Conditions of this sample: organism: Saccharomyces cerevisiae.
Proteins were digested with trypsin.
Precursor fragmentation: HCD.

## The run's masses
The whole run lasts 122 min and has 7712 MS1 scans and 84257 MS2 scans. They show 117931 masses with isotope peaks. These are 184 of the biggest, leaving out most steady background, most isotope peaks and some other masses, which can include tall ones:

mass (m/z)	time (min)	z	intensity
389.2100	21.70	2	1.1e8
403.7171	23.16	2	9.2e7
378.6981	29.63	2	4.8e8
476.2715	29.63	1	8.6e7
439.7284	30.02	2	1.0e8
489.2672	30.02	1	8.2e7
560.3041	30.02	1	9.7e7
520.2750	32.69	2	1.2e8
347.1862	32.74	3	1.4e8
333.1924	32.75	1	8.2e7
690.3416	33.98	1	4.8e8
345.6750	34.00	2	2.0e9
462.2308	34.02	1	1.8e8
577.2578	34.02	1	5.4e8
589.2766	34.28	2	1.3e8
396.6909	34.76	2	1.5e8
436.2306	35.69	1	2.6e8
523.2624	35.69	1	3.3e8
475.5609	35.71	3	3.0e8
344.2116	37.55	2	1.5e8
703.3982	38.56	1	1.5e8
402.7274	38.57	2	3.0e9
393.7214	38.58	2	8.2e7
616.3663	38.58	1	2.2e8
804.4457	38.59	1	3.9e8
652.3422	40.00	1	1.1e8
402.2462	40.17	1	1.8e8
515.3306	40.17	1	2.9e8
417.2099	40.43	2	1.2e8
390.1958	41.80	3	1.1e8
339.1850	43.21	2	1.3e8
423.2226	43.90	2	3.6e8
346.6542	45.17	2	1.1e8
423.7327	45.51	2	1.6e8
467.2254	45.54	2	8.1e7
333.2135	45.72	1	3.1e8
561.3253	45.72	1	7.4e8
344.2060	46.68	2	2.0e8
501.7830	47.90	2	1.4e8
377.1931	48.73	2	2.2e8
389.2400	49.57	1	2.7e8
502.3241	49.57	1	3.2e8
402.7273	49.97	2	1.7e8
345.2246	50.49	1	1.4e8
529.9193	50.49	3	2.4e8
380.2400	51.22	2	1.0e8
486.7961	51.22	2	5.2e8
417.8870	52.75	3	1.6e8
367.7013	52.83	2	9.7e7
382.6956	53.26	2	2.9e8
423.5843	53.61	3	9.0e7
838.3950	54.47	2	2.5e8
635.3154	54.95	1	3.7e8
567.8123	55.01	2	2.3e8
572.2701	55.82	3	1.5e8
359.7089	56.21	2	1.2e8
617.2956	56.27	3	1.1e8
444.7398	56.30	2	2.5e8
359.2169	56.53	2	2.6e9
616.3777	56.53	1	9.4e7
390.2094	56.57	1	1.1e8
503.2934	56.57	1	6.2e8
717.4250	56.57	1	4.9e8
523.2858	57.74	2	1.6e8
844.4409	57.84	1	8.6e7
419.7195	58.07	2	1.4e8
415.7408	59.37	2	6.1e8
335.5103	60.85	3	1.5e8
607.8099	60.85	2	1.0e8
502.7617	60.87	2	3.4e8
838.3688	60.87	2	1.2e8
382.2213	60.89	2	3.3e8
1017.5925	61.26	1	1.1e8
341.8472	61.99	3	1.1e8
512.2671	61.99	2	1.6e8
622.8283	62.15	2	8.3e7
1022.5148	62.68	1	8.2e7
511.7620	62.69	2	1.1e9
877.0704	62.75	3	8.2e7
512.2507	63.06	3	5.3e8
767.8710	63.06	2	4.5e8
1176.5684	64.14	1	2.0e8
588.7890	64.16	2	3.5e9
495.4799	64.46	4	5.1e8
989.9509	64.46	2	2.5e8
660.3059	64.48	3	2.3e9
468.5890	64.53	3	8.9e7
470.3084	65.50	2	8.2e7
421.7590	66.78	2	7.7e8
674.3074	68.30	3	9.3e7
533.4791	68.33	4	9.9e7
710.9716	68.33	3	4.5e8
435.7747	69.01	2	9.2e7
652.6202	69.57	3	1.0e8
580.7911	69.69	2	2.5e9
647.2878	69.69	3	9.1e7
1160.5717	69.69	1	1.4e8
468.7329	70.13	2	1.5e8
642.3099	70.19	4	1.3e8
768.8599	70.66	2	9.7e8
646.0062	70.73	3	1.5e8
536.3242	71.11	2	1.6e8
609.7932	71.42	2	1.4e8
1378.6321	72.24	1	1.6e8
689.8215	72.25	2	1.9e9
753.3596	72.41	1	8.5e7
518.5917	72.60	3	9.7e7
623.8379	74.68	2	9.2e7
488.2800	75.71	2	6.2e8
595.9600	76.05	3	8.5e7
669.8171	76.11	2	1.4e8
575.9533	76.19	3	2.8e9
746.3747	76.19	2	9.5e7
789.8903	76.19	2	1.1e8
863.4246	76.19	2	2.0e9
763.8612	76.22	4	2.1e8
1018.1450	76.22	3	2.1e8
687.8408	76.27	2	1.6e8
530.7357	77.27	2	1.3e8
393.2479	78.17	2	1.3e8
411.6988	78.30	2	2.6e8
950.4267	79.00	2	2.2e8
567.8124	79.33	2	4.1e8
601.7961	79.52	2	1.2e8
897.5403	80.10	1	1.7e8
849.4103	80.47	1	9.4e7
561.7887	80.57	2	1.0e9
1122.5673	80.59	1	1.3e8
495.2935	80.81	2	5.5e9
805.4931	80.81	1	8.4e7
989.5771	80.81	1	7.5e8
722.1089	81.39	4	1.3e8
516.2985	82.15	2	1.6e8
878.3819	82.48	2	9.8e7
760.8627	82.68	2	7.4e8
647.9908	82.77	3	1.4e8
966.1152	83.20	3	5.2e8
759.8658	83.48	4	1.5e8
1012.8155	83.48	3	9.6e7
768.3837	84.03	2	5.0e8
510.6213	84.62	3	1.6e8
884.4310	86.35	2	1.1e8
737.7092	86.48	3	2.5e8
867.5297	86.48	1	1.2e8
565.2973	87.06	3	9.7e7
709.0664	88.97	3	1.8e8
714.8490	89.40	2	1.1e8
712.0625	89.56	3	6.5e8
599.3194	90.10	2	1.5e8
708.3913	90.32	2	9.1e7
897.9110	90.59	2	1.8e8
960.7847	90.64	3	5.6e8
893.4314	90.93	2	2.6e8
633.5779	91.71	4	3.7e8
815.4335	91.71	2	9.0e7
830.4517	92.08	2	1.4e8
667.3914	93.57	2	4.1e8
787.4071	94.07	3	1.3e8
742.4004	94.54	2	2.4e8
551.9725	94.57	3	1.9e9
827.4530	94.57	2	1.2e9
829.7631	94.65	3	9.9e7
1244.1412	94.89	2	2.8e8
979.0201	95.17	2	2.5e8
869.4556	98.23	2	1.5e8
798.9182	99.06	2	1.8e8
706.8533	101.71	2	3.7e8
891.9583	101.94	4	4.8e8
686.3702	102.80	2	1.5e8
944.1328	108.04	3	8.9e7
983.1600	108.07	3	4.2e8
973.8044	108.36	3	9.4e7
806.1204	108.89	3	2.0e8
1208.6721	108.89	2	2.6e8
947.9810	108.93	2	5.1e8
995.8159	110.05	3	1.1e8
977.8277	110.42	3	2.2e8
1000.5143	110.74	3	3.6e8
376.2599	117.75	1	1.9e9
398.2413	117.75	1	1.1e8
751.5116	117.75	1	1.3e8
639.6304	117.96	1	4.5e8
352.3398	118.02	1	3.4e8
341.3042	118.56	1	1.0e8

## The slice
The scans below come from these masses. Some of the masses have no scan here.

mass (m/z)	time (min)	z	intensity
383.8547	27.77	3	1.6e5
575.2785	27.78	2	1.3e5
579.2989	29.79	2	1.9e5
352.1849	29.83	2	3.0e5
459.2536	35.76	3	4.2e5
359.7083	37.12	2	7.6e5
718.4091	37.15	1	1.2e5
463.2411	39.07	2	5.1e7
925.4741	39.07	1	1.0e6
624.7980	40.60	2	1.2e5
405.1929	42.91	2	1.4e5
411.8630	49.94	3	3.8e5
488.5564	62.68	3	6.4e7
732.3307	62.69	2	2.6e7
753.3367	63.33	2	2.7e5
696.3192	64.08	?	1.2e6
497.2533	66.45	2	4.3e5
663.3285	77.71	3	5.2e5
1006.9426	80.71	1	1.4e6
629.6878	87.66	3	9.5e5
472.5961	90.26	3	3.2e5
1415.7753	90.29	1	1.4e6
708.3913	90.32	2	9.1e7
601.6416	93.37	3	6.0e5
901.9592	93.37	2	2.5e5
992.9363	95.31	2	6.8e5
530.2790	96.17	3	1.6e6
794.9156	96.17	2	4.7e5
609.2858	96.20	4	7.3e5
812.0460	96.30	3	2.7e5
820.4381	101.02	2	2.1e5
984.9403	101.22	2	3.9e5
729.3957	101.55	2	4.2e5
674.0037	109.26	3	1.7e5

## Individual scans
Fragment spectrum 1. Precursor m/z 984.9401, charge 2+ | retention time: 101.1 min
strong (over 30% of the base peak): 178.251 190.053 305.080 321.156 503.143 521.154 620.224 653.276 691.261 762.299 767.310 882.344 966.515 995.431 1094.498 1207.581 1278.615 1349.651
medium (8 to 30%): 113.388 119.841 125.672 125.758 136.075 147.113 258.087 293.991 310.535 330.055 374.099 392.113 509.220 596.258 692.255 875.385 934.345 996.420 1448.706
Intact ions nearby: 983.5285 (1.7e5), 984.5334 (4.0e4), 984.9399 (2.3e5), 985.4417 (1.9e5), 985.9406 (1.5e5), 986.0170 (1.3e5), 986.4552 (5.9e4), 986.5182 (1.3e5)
Leading candidate: [+42.0106]-M[+15.9949]DSEVAALVIDNGSGMC[+71.0371]K (90%)
Peak labels: y9 (995.431) | b6 (691.261) | b5 (620.224) | b7 (762.299) | y10 (1094.498) | b4 (521.154) | y13 (1349.651) | y8 (882.344) | y12 (1278.615) | b4-18 (503.143) | y11 (1207.581) | b2 (305.080) | b1 (190.053) | y6 (653.276) | y2 (321.156) | y7 (767.310) | y4 (509.220) | b3-18 (374.099) | b8 (875.385) | b3 (392.113) | y5 (596.258) | y1 (147.113)

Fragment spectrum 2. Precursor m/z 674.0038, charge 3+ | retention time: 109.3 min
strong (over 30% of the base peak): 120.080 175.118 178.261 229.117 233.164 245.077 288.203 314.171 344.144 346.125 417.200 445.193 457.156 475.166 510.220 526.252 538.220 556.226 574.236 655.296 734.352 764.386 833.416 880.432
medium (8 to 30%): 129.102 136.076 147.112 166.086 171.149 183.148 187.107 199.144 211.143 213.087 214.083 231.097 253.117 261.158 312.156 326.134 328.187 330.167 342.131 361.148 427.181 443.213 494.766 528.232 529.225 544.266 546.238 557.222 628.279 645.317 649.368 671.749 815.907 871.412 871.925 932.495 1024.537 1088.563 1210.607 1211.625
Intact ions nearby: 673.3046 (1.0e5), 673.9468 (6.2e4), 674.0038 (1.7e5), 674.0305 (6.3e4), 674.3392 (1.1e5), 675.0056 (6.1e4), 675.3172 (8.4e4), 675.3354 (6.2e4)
Leading candidate: FLEPWHADIFDFVDIR (99%)
Peak labels: immonium F (120.080) | a2 (233.164) | y2 (288.203) | y1 (175.118) | y6 (764.386) | y14^2 (880.432) | y14-17^2 (871.925) | b2 (261.158) | y14-18^2 (871.412) | y10 (1210.607) | y5 (649.368) | internal VDI (328.187) | y13^2 (815.907) | y8 (1024.537)

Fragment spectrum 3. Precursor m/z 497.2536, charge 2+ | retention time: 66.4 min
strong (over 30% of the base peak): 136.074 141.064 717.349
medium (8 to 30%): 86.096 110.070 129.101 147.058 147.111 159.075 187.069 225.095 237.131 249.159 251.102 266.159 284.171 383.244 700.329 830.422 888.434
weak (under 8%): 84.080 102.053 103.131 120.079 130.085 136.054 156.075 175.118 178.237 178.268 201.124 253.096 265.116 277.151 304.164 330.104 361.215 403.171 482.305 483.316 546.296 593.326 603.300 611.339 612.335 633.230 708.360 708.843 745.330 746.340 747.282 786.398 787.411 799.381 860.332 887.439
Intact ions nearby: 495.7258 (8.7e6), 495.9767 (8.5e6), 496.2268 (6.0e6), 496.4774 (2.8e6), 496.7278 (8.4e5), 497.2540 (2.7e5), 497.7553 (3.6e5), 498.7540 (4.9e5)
Leading candidate: YLNGLEER (99%)
Peak labels: immonium Y (136.074) | y6 (717.349) | a2 (249.159) | immonium L/I (86.096) | y7 (830.422) | y6-17 (700.329) | y5 (603.300) | immonium E (102.053) | b2 (277.151) | y1 (175.118) | y2 (304.164) | y4 (546.296)

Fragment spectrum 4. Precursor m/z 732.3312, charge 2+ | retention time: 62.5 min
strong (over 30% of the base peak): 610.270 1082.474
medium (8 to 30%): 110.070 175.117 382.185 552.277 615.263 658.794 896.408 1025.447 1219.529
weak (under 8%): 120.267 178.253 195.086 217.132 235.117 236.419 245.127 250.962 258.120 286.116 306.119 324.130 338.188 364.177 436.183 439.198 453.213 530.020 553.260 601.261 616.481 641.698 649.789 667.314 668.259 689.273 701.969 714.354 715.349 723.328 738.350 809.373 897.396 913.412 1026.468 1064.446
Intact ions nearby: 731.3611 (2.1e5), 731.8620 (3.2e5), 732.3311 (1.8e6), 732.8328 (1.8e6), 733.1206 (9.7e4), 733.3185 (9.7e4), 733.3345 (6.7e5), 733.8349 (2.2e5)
Leading candidate: FPHGESAADVYDR (99%)
Peak labels: y11^2 (610.270) | y10 (1082.474) | y11 (1219.529) | y8 (896.408) | immonium H (110.070) | y4 (552.277) | y9 (1025.447) | y12^2 (658.794) | y1 (175.117) | b3 (382.185) | y11-18^2 (601.261) | internal HG (195.086) | parent-18^2 (723.328) | a2 (217.132) | b3-18 (364.177) | y12-18^2 (649.789) | internal HGE (324.130) | y7 (809.373) | internal PH (235.117) | y6 (738.350) | internal HGE-18 (306.119) | y5 (667.314) | y10-18 (1064.446) | b2 (245.127) | y3-17 (436.183) | y3 (453.213)

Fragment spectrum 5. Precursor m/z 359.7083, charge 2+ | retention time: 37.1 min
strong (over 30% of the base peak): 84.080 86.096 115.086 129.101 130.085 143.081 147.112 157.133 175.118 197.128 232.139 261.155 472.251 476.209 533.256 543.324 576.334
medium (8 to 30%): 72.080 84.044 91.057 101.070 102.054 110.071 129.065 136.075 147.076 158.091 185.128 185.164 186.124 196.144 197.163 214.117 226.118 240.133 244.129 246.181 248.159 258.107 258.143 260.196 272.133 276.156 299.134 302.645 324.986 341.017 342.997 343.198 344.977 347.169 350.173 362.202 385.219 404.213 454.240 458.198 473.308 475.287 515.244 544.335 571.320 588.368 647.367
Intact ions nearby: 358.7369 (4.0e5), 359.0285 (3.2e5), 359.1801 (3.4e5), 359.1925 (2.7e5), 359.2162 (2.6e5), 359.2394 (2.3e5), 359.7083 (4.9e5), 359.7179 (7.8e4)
Leading candidate: AAGASTLK (90%)
Peak labels: y1 (147.112) | y1-18 (129.101) | immonium K-17 (84.080) | y1-17 (130.085) | immonium L/I (86.096) | a2 (115.086) | y6 (576.334) | b2 (143.081) | y2 (260.196) | y7 (647.367)

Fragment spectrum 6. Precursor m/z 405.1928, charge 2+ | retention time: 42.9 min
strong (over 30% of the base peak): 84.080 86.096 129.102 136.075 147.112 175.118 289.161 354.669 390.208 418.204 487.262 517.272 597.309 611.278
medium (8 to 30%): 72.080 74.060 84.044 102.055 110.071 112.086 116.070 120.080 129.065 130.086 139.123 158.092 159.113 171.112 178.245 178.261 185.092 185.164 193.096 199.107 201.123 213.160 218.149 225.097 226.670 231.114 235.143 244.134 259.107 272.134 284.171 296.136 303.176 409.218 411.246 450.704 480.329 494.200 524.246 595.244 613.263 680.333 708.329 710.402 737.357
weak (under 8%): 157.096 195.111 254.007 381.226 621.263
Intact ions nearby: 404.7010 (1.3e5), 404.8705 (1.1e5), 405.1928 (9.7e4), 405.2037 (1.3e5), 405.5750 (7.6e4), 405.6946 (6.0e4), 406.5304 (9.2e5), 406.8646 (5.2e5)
Leading candidate: TPSDYAR (99%)
Peak labels: immonium Y (136.075) | y1 (175.118) | y5 (611.278) | y6^2 (354.669) | y3 (409.218) | a2 (171.112) | y4 (524.246) | y6 (708.329) | b2 (199.107) | a1 (74.060) | immonium R-17 (112.086) | y1-17 (158.092)
Probably mixed in: AGYVENR [z=2] - b2 (129.065) | y2 (289.161) | y3 (418.204) | y4 (517.272) | y5 (680.333) | y6 (737.357)

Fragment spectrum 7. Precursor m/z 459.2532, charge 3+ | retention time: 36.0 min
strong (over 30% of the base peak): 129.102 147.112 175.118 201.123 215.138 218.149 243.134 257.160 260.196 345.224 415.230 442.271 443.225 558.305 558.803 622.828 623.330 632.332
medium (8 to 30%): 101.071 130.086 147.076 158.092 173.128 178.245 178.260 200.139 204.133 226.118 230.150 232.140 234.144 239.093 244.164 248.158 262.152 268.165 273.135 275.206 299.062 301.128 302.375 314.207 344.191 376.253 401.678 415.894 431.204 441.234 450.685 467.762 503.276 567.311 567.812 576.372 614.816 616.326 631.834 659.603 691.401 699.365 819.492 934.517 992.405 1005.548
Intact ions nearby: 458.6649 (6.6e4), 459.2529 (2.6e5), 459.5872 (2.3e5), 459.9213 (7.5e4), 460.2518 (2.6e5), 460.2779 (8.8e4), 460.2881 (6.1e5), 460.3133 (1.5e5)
Leading candidate: LEQADKDTVTKK (99%)
Peak labels: y10-17^2 (558.803) | y1-18 (129.102) | a2 (215.138) | y1 (147.112) | internal QADK (443.225) | b2 (243.134) | y10-18^2 (558.305) | y11-18^2 M+1 (623.330) | y11-18^2 (622.828) | y10^2 M+1 (567.812) | y10^2 (567.311) | y11^2 (631.834) | y9^2 (503.276) | y3 (376.253) | y9 (1005.548) | y8 (934.517) | y5 (576.372) | y8^2 (467.762) | y6 (691.401) | y2 (275.206) | y7 (819.492) | y1-17 (130.086) | immonium Q (101.071)

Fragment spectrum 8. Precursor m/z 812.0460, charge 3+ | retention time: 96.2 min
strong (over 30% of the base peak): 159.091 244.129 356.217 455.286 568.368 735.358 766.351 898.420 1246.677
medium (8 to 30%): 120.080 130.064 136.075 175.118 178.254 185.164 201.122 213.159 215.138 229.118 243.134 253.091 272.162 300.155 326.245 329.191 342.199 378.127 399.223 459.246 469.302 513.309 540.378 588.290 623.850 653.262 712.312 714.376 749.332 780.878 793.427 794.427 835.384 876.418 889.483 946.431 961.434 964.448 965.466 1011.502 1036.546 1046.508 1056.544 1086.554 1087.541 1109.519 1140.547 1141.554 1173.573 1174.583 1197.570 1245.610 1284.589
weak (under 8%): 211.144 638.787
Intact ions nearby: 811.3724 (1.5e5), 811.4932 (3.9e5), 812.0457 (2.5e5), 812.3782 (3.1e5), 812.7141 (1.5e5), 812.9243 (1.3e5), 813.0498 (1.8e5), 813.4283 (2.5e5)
Leading candidate: TNQGHDLPTWSGELYFEFHR (99%)
Peak labels: y6 (898.420) | y5 (735.358) | b7 (766.351) | immonium W (159.091) | y7 (1011.502) | immonium Y (136.075) | y10 (1284.589) | y9 (1197.570) | b9-18 (946.431) | y1 (175.118) | internal GEL (300.155) | b9 (964.448) | immonium F (120.080) | y4 (588.290) | y8 M+1 (1141.554) | y8 (1140.547) | b13^2 (712.312) | b6 (653.262) | y3 (459.246) | b12-18^2 (638.787)

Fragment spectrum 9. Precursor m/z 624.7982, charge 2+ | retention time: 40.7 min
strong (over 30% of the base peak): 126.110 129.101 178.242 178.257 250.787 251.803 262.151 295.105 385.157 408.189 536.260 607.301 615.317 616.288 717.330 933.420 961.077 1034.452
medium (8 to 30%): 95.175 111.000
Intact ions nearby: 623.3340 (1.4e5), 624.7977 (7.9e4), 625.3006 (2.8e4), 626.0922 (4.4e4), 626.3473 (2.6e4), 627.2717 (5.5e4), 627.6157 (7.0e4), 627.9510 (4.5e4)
Leading candidate: LTTSETAHNM(+15.99)K (99%)
Peak labels: y8 (933.420) | y5 (616.288) | y1-18 (129.101) | y9 (1034.452) | y6 (717.330) | y3 (408.189)

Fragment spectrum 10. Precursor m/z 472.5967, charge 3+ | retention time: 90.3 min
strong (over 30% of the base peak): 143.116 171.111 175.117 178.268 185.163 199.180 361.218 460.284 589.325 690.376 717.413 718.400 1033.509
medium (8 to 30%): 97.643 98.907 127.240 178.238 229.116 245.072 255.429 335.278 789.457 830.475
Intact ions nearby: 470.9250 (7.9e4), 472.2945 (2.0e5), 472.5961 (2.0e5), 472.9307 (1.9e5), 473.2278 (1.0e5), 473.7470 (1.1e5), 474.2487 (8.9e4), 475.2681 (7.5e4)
Leading candidate: GIVLDEVTEVSVR (99%)
Peak labels: a2 (143.116) | y4 (460.284) | y6 (690.376) | y3 (361.218) | y5 (589.325) | b2 (171.111) | y1 (175.117) | y9 (1033.509) | internal LD (229.116) | y7 (789.457)

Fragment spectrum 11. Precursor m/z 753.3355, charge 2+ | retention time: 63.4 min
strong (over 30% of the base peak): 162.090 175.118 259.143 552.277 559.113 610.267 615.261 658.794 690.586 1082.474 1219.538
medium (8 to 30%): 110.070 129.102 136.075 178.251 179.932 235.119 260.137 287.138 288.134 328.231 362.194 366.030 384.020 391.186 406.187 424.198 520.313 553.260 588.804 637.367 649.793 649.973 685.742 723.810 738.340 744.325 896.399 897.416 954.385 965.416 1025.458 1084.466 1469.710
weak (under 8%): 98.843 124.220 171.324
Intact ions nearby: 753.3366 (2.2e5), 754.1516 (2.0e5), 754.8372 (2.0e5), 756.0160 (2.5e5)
Against scan 4, this peptide measures about 42.01 Da heavier. The peaks in common include that scan's y1, y4, y6, y8, y9, y10, y11 and y12^2. Moved by the same mass: scan 4's b2 to 287.138, b3 to 424.198.
Leading candidate: (+42.01)-FPHGESAADVYDR (80%)
Peak labels: y10 (1082.474) | y12^2 (658.794) | y11 (1219.538) | b5 (610.267) | y4 (552.277) | a1 (162.090) | y1 (175.118) | a2 (259.143) | y8 (896.399) | y12-18^2 (649.793) | internal PH (235.119) | y9 (1025.458) | b3-18 (406.187) | b2 (287.138) | b3 (424.198) | parent-18^2 (744.325) | y6 (738.340) | b9 (954.385) | immonium H (110.070) | immonium Y (136.075)

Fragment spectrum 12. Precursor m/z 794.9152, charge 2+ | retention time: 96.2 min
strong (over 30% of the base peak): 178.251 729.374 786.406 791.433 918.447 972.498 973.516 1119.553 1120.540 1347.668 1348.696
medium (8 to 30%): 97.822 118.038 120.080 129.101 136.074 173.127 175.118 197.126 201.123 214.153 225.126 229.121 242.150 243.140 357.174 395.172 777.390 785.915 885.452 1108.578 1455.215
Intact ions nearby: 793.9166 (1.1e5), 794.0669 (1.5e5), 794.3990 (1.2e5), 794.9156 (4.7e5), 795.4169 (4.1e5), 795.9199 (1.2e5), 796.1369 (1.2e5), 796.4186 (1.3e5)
Leading candidate: QLDLFSGVAHGFAAR (98%)
Peak labels: y10 (972.498) | parent-17^2 (786.406) | y11 (1119.553) | y7 (729.374) | y13 (1347.668) | parent-18^2 (785.915) | y9 (885.452) | a2 (214.153) | b3 (357.174) | immonium F (120.080) | b2 (242.150) | y1 (175.118) | b2-17 (225.126)

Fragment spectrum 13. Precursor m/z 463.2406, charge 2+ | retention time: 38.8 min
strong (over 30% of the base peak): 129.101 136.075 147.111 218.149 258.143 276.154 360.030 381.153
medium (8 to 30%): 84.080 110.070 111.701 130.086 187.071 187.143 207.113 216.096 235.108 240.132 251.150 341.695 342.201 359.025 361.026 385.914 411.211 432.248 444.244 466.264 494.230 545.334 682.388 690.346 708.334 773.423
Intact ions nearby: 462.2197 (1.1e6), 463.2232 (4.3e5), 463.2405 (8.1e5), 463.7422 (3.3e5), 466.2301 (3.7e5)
Leading candidate: NEHIVDAK (99%)
Peak labels: y2 (218.149) | y1 (147.111) | y1-18 (129.101) | b3 (381.153) | internal DA (187.071) | y6 (682.388) | y5 (545.334) | b6 (708.334) | b4 (494.230) | immonium K-17 (84.080) | y1-17 (130.086) | a2 (216.096) | immonium H (110.070) | internal HI (251.150) | y6^2 (341.695) | y4 (432.248)

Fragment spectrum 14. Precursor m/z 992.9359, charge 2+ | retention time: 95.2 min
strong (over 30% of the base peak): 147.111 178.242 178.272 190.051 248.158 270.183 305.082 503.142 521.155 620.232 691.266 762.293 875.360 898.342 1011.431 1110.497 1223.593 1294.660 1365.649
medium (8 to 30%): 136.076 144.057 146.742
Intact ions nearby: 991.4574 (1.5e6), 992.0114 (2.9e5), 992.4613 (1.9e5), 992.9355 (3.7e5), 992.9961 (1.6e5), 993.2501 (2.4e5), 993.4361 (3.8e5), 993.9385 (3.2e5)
Relative to scan 1, this peptide measures about 15.99 Da heavier. Recurring here: scan 1's b1, b2, b4, b5, b6, b7 and y1. Shifted by that mass: that scan's y8 to 898.342, y9 to 1011.431, y10 to 1110.497, y11 to 1223.593, y13 to 1365.649.
Leading candidate: [+42.0106]-M[+15.9949]DSEVAALVIDNGSGM[+15.9949]C[+71.0371]K (90%)
Peak labels: b6 (691.266) | b5 (620.232) | b4 (521.155) | b7 (762.293) | y9 (1011.431) | b4-18 (503.142) | y8 (898.342) | y10 (1110.497) | y11 (1223.593) | y13 (1365.649) | b2 (305.082) | b1 (190.051) | y1 (147.111)

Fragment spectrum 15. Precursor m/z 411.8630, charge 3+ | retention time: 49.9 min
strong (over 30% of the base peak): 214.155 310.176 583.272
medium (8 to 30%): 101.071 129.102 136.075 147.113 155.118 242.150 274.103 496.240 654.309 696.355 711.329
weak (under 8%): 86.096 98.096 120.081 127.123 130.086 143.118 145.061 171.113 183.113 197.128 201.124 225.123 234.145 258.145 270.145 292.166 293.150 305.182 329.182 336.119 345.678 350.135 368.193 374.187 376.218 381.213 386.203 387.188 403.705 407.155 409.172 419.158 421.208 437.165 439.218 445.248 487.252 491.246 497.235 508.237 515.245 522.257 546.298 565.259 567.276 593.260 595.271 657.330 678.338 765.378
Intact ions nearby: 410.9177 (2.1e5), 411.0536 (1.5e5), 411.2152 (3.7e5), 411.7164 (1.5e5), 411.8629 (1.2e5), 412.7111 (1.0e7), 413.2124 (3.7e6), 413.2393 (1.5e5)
Leading candidate: EENAHLETYK (50%) / EENAHLTEYK (5%)
These differ by one swap of neighbours.
Peak labels (top candidate): y2 (310.176) | y1 (147.113) | y1-18 (129.102) | immonium Y (136.075) | immonium L/I (86.096) | y1-17 (130.086) | y2-18 (292.166) | y2-17 (293.150) | y6-17^2 (387.188) | y4-18 (522.257)

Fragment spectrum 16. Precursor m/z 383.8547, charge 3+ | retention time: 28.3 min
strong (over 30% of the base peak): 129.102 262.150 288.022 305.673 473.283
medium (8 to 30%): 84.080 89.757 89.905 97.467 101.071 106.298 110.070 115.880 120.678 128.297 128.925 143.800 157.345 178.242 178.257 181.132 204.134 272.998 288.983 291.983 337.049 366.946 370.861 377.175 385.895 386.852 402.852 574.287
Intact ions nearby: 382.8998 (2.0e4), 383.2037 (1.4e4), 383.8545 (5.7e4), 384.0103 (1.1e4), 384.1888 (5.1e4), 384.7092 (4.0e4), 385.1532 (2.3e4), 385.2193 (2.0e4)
Leading candidate: TKSEQQADSR (90%)
Peak labels: y2 (262.150) | y3 (377.175) | b5 (574.287) | immonium K-17 (84.080) | immonium Q (101.071)

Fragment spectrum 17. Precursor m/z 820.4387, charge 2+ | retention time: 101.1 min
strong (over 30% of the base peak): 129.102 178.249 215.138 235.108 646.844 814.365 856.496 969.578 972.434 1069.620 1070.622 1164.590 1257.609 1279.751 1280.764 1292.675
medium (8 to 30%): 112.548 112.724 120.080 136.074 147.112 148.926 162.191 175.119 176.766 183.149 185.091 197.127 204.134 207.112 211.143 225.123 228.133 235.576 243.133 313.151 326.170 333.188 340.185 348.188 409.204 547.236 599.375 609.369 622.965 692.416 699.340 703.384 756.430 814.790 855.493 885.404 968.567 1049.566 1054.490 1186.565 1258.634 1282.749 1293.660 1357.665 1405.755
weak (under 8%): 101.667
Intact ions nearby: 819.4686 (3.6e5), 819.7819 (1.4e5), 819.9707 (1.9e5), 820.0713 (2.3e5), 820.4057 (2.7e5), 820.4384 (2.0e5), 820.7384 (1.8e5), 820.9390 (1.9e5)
Leading candidate: SFIKDDLEFVISAR (99%)
Peak labels: y10 (1164.590) | y11^2 (646.844) | y11 (1292.675) | b2 (235.108) | y9 (1049.566) | y1 (175.119) | a2 (207.112) | y12 (1405.755) | immonium F (120.080) | y6 (692.416) | y3 (333.188) | y12^2 (703.384) | b3 (348.188)

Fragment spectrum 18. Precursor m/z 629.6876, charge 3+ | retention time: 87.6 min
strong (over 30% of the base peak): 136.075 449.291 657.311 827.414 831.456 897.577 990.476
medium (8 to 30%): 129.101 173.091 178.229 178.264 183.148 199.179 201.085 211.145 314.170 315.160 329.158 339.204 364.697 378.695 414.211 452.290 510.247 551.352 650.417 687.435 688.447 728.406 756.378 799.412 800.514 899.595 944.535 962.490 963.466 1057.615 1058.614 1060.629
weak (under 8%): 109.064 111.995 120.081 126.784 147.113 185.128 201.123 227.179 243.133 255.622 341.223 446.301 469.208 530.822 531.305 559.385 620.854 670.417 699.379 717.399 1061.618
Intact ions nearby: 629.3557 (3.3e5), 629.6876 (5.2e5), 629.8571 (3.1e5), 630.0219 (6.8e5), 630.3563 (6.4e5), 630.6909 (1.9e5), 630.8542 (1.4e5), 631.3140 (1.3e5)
Leading candidate: RHSEFVAYPIQLVVTK (99%)
Peak labels: b7 (827.414) | y8 (897.577) | immonium Y (136.075) | b5 (657.311) | b8 (990.476) | y8^2 (449.291) | b7^2 (414.211) | y6 (687.435) | b6 (756.378) | b6^2 (378.695) | internal PI-28 (183.148) | b5^2 (329.158) | internal PIQLV (551.352) | y1-18 (129.101) | internal PIQ (339.204) | y9 (1060.629) | y7 (800.514) | b4 (510.247) | internal PI (211.145) | immonium F (120.081) | y6-17 (670.417) | y1 (147.113) | y4 (446.301) | internal VT (201.123) | y5 (559.385) | y9^2 (530.822) | b4^2 (255.622)

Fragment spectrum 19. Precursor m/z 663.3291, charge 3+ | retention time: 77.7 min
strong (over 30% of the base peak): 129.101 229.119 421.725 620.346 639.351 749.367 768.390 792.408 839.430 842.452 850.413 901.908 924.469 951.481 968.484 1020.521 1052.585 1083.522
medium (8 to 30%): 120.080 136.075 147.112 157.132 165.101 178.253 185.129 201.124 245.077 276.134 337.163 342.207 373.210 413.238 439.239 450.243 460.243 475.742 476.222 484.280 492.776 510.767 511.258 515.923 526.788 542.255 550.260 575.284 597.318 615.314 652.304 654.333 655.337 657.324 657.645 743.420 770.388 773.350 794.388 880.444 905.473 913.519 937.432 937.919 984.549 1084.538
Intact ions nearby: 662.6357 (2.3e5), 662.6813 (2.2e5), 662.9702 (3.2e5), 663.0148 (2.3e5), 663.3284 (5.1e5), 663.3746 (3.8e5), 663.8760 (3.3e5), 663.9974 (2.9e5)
Leading candidate: GAAHLGLGDLDEAESNYKK (99%)
Peak labels: b9 (792.408) | y7 (839.430) | y6 (768.390) | y1-18 (129.101) | y5 (639.351) | b11 (1020.521) | y9 (1083.522) | y8 (968.484) | b7 (620.346) | b4 (337.163) | b10 (905.473) | y8-18^2 (475.742) | y9^2 (542.255) | parent-17^3 (657.645) | immonium Y (136.075) | y1 (147.112) | b12^2 (575.284) | b11^2 (510.767) | b5 (450.243) | parent-18^3 (657.324) | y8-17^2 (476.222)

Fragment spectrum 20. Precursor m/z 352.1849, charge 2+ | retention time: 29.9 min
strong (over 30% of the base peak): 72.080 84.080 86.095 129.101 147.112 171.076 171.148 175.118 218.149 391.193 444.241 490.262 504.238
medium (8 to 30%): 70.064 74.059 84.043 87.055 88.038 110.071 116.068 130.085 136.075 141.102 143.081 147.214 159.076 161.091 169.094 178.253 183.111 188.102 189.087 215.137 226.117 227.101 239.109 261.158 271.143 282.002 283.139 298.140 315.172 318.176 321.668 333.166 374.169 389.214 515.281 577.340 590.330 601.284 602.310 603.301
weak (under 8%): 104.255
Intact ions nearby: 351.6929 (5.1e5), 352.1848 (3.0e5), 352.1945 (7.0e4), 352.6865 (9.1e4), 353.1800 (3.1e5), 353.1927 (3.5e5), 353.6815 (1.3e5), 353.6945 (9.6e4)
Leading candidate: TSAPEAK (98%)
Peak labels: y1-18 (129.101) | y4 (444.241) | immonium K-17 (84.080) | y1 (147.112) | y2 (218.149) | b2-18 (171.076) | y1-17 (130.085) | internal APE (298.140) | a2 (161.091) | y6 (602.310) | a1 (74.059) | immonium P (70.064) | b2 (189.087) | y5 (515.281) | immonium E-18 (84.043)

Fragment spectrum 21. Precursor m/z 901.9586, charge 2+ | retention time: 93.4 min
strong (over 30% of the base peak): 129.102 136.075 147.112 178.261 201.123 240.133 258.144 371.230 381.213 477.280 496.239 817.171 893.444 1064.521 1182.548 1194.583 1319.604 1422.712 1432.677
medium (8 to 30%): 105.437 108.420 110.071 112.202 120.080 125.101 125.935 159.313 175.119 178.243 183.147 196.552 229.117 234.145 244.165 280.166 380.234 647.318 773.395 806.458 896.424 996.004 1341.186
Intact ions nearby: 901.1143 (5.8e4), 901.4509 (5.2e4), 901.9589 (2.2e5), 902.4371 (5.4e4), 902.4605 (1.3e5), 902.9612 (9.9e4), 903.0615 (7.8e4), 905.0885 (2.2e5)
Leading candidate: GTVLLHNAQEMLDFSK (99%)
Peak labels: y10 (1182.548) | b3-18 (240.133) | y11 (1319.604) | y3 (381.213) | b3 (258.144) | y12 (1432.677) | b13 (1422.712) | b11 (1194.583) | y4 (496.239) | y1 (147.112) | b4 (371.230) | y1-18 (129.102) | parent-17^2 (893.444) | internal TV (201.123) | b8 (806.458) | y2 (234.145) | internal LD (229.117) | immonium F (120.080) | y13^2 (773.395) | immonium H (110.071)

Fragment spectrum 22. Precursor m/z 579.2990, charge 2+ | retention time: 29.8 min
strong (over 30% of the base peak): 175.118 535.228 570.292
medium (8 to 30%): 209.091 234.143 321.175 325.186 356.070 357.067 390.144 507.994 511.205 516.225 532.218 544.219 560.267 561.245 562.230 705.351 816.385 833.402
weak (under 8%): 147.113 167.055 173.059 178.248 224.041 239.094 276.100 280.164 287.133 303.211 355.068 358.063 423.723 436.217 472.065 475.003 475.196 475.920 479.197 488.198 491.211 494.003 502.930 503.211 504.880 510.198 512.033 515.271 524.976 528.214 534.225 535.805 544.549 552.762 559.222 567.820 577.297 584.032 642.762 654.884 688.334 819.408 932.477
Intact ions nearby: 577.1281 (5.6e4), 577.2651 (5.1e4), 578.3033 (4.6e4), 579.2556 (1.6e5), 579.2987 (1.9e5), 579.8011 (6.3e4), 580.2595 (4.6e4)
Leading candidate: QPVQQQQSSK (99%)
Peak labels: parent-18^2 (570.292) | y3 (321.175) | y7 (833.402) | y6 (705.351) | y5-17 (560.267) | y7-17 (816.385) | b2-17 (209.091) | b3 (325.186) | y2 (234.143) | y6-17 (688.334) | y8 (932.477) | y9^2 (515.271) | b7-18 (819.408) | y5 (577.297) | y1 (147.113) | b4-17 (436.217)

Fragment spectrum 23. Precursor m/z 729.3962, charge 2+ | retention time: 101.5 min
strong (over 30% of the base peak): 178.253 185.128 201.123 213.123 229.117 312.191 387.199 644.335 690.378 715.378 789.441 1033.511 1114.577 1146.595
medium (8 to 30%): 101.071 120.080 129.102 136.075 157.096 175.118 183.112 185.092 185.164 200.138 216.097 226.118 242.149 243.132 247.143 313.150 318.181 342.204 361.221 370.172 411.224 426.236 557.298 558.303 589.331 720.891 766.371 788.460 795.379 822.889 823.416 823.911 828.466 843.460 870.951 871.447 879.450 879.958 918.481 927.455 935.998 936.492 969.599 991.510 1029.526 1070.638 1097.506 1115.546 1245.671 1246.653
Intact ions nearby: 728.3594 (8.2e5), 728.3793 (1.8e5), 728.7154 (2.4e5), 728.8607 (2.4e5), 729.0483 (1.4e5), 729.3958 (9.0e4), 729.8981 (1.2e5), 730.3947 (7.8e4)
Compared with scan 10, the neutral mass is about 42.01 Da heavier. Recurring here: that scan's y1, y3, y5, y6, y7 and y9. Shifted by that mass: that scan's b2 to 213.123.
Leading candidate: (+42.01)-GIVLDEVTEVSVR (85%)
Peak labels: y9 (1033.511) | y10 (1146.595) | b2 (213.123) | a2 (185.128) | b3 (312.191) | y6 (690.378) | y7 (789.441) | y11 (1245.671) | y1 (175.118) | y8 (918.481) | parent-17^2 (720.891) | y3 (361.221) | y5 (589.331)

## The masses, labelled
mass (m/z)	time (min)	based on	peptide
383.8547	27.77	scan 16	TKSEQQADSR
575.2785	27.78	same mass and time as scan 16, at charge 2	TKSEQQADSR
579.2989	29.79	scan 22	QPVQQQQSSK
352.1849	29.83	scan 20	TSAPEAK
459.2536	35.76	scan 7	LEQADKDTVTKK
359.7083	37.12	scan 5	AAGASTLK
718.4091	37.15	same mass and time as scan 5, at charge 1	AAGASTLK
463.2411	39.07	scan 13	NEHIVDAK
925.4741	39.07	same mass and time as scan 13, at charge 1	NEHIVDAK
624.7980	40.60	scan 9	LTTSETAHNM(+15.99)K
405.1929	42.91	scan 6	TPSDYAR
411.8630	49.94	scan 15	EENAHLETYK (uncertain)
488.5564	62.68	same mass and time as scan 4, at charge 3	FPHGESAADVYDR
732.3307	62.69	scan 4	FPHGESAADVYDR
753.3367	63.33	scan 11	(+42.01)-FPHGESAADVYDR (uncertain)
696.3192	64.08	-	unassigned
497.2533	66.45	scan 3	YLNGLEER
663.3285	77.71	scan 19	GAAHLGLGDLDEAESNYKK
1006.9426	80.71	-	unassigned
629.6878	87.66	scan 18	RHSEFVAYPIQLVVTK
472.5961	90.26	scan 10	GIVLDEVTEVSVR
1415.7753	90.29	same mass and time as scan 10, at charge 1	GIVLDEVTEVSVR
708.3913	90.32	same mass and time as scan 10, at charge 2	GIVLDEVTEVSVR
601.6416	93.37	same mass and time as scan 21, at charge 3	GTVLLHNAQEMLDFSK
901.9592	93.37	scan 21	GTVLLHNAQEMLDFSK
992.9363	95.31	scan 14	[+42.0106]-M[+15.9949]DSEVAALVIDNGSGM[+15.9949]C[+71.0371]K
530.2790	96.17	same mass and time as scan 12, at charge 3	QLDLFSGVAHGFAAR
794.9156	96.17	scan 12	QLDLFSGVAHGFAAR
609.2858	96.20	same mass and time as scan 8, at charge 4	TNQGHDLPTWSGELYFEFHR
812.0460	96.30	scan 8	TNQGHDLPTWSGELYFEFHR
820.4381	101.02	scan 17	SFIKDDLEFVISAR
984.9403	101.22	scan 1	[+42.0106]-M[+15.9949]DSEVAALVIDNGSGMC[+71.0371]K
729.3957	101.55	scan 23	(+42.01)-GIVLDEVTEVSVR
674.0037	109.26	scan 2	FLEPWHADIFDFVDIR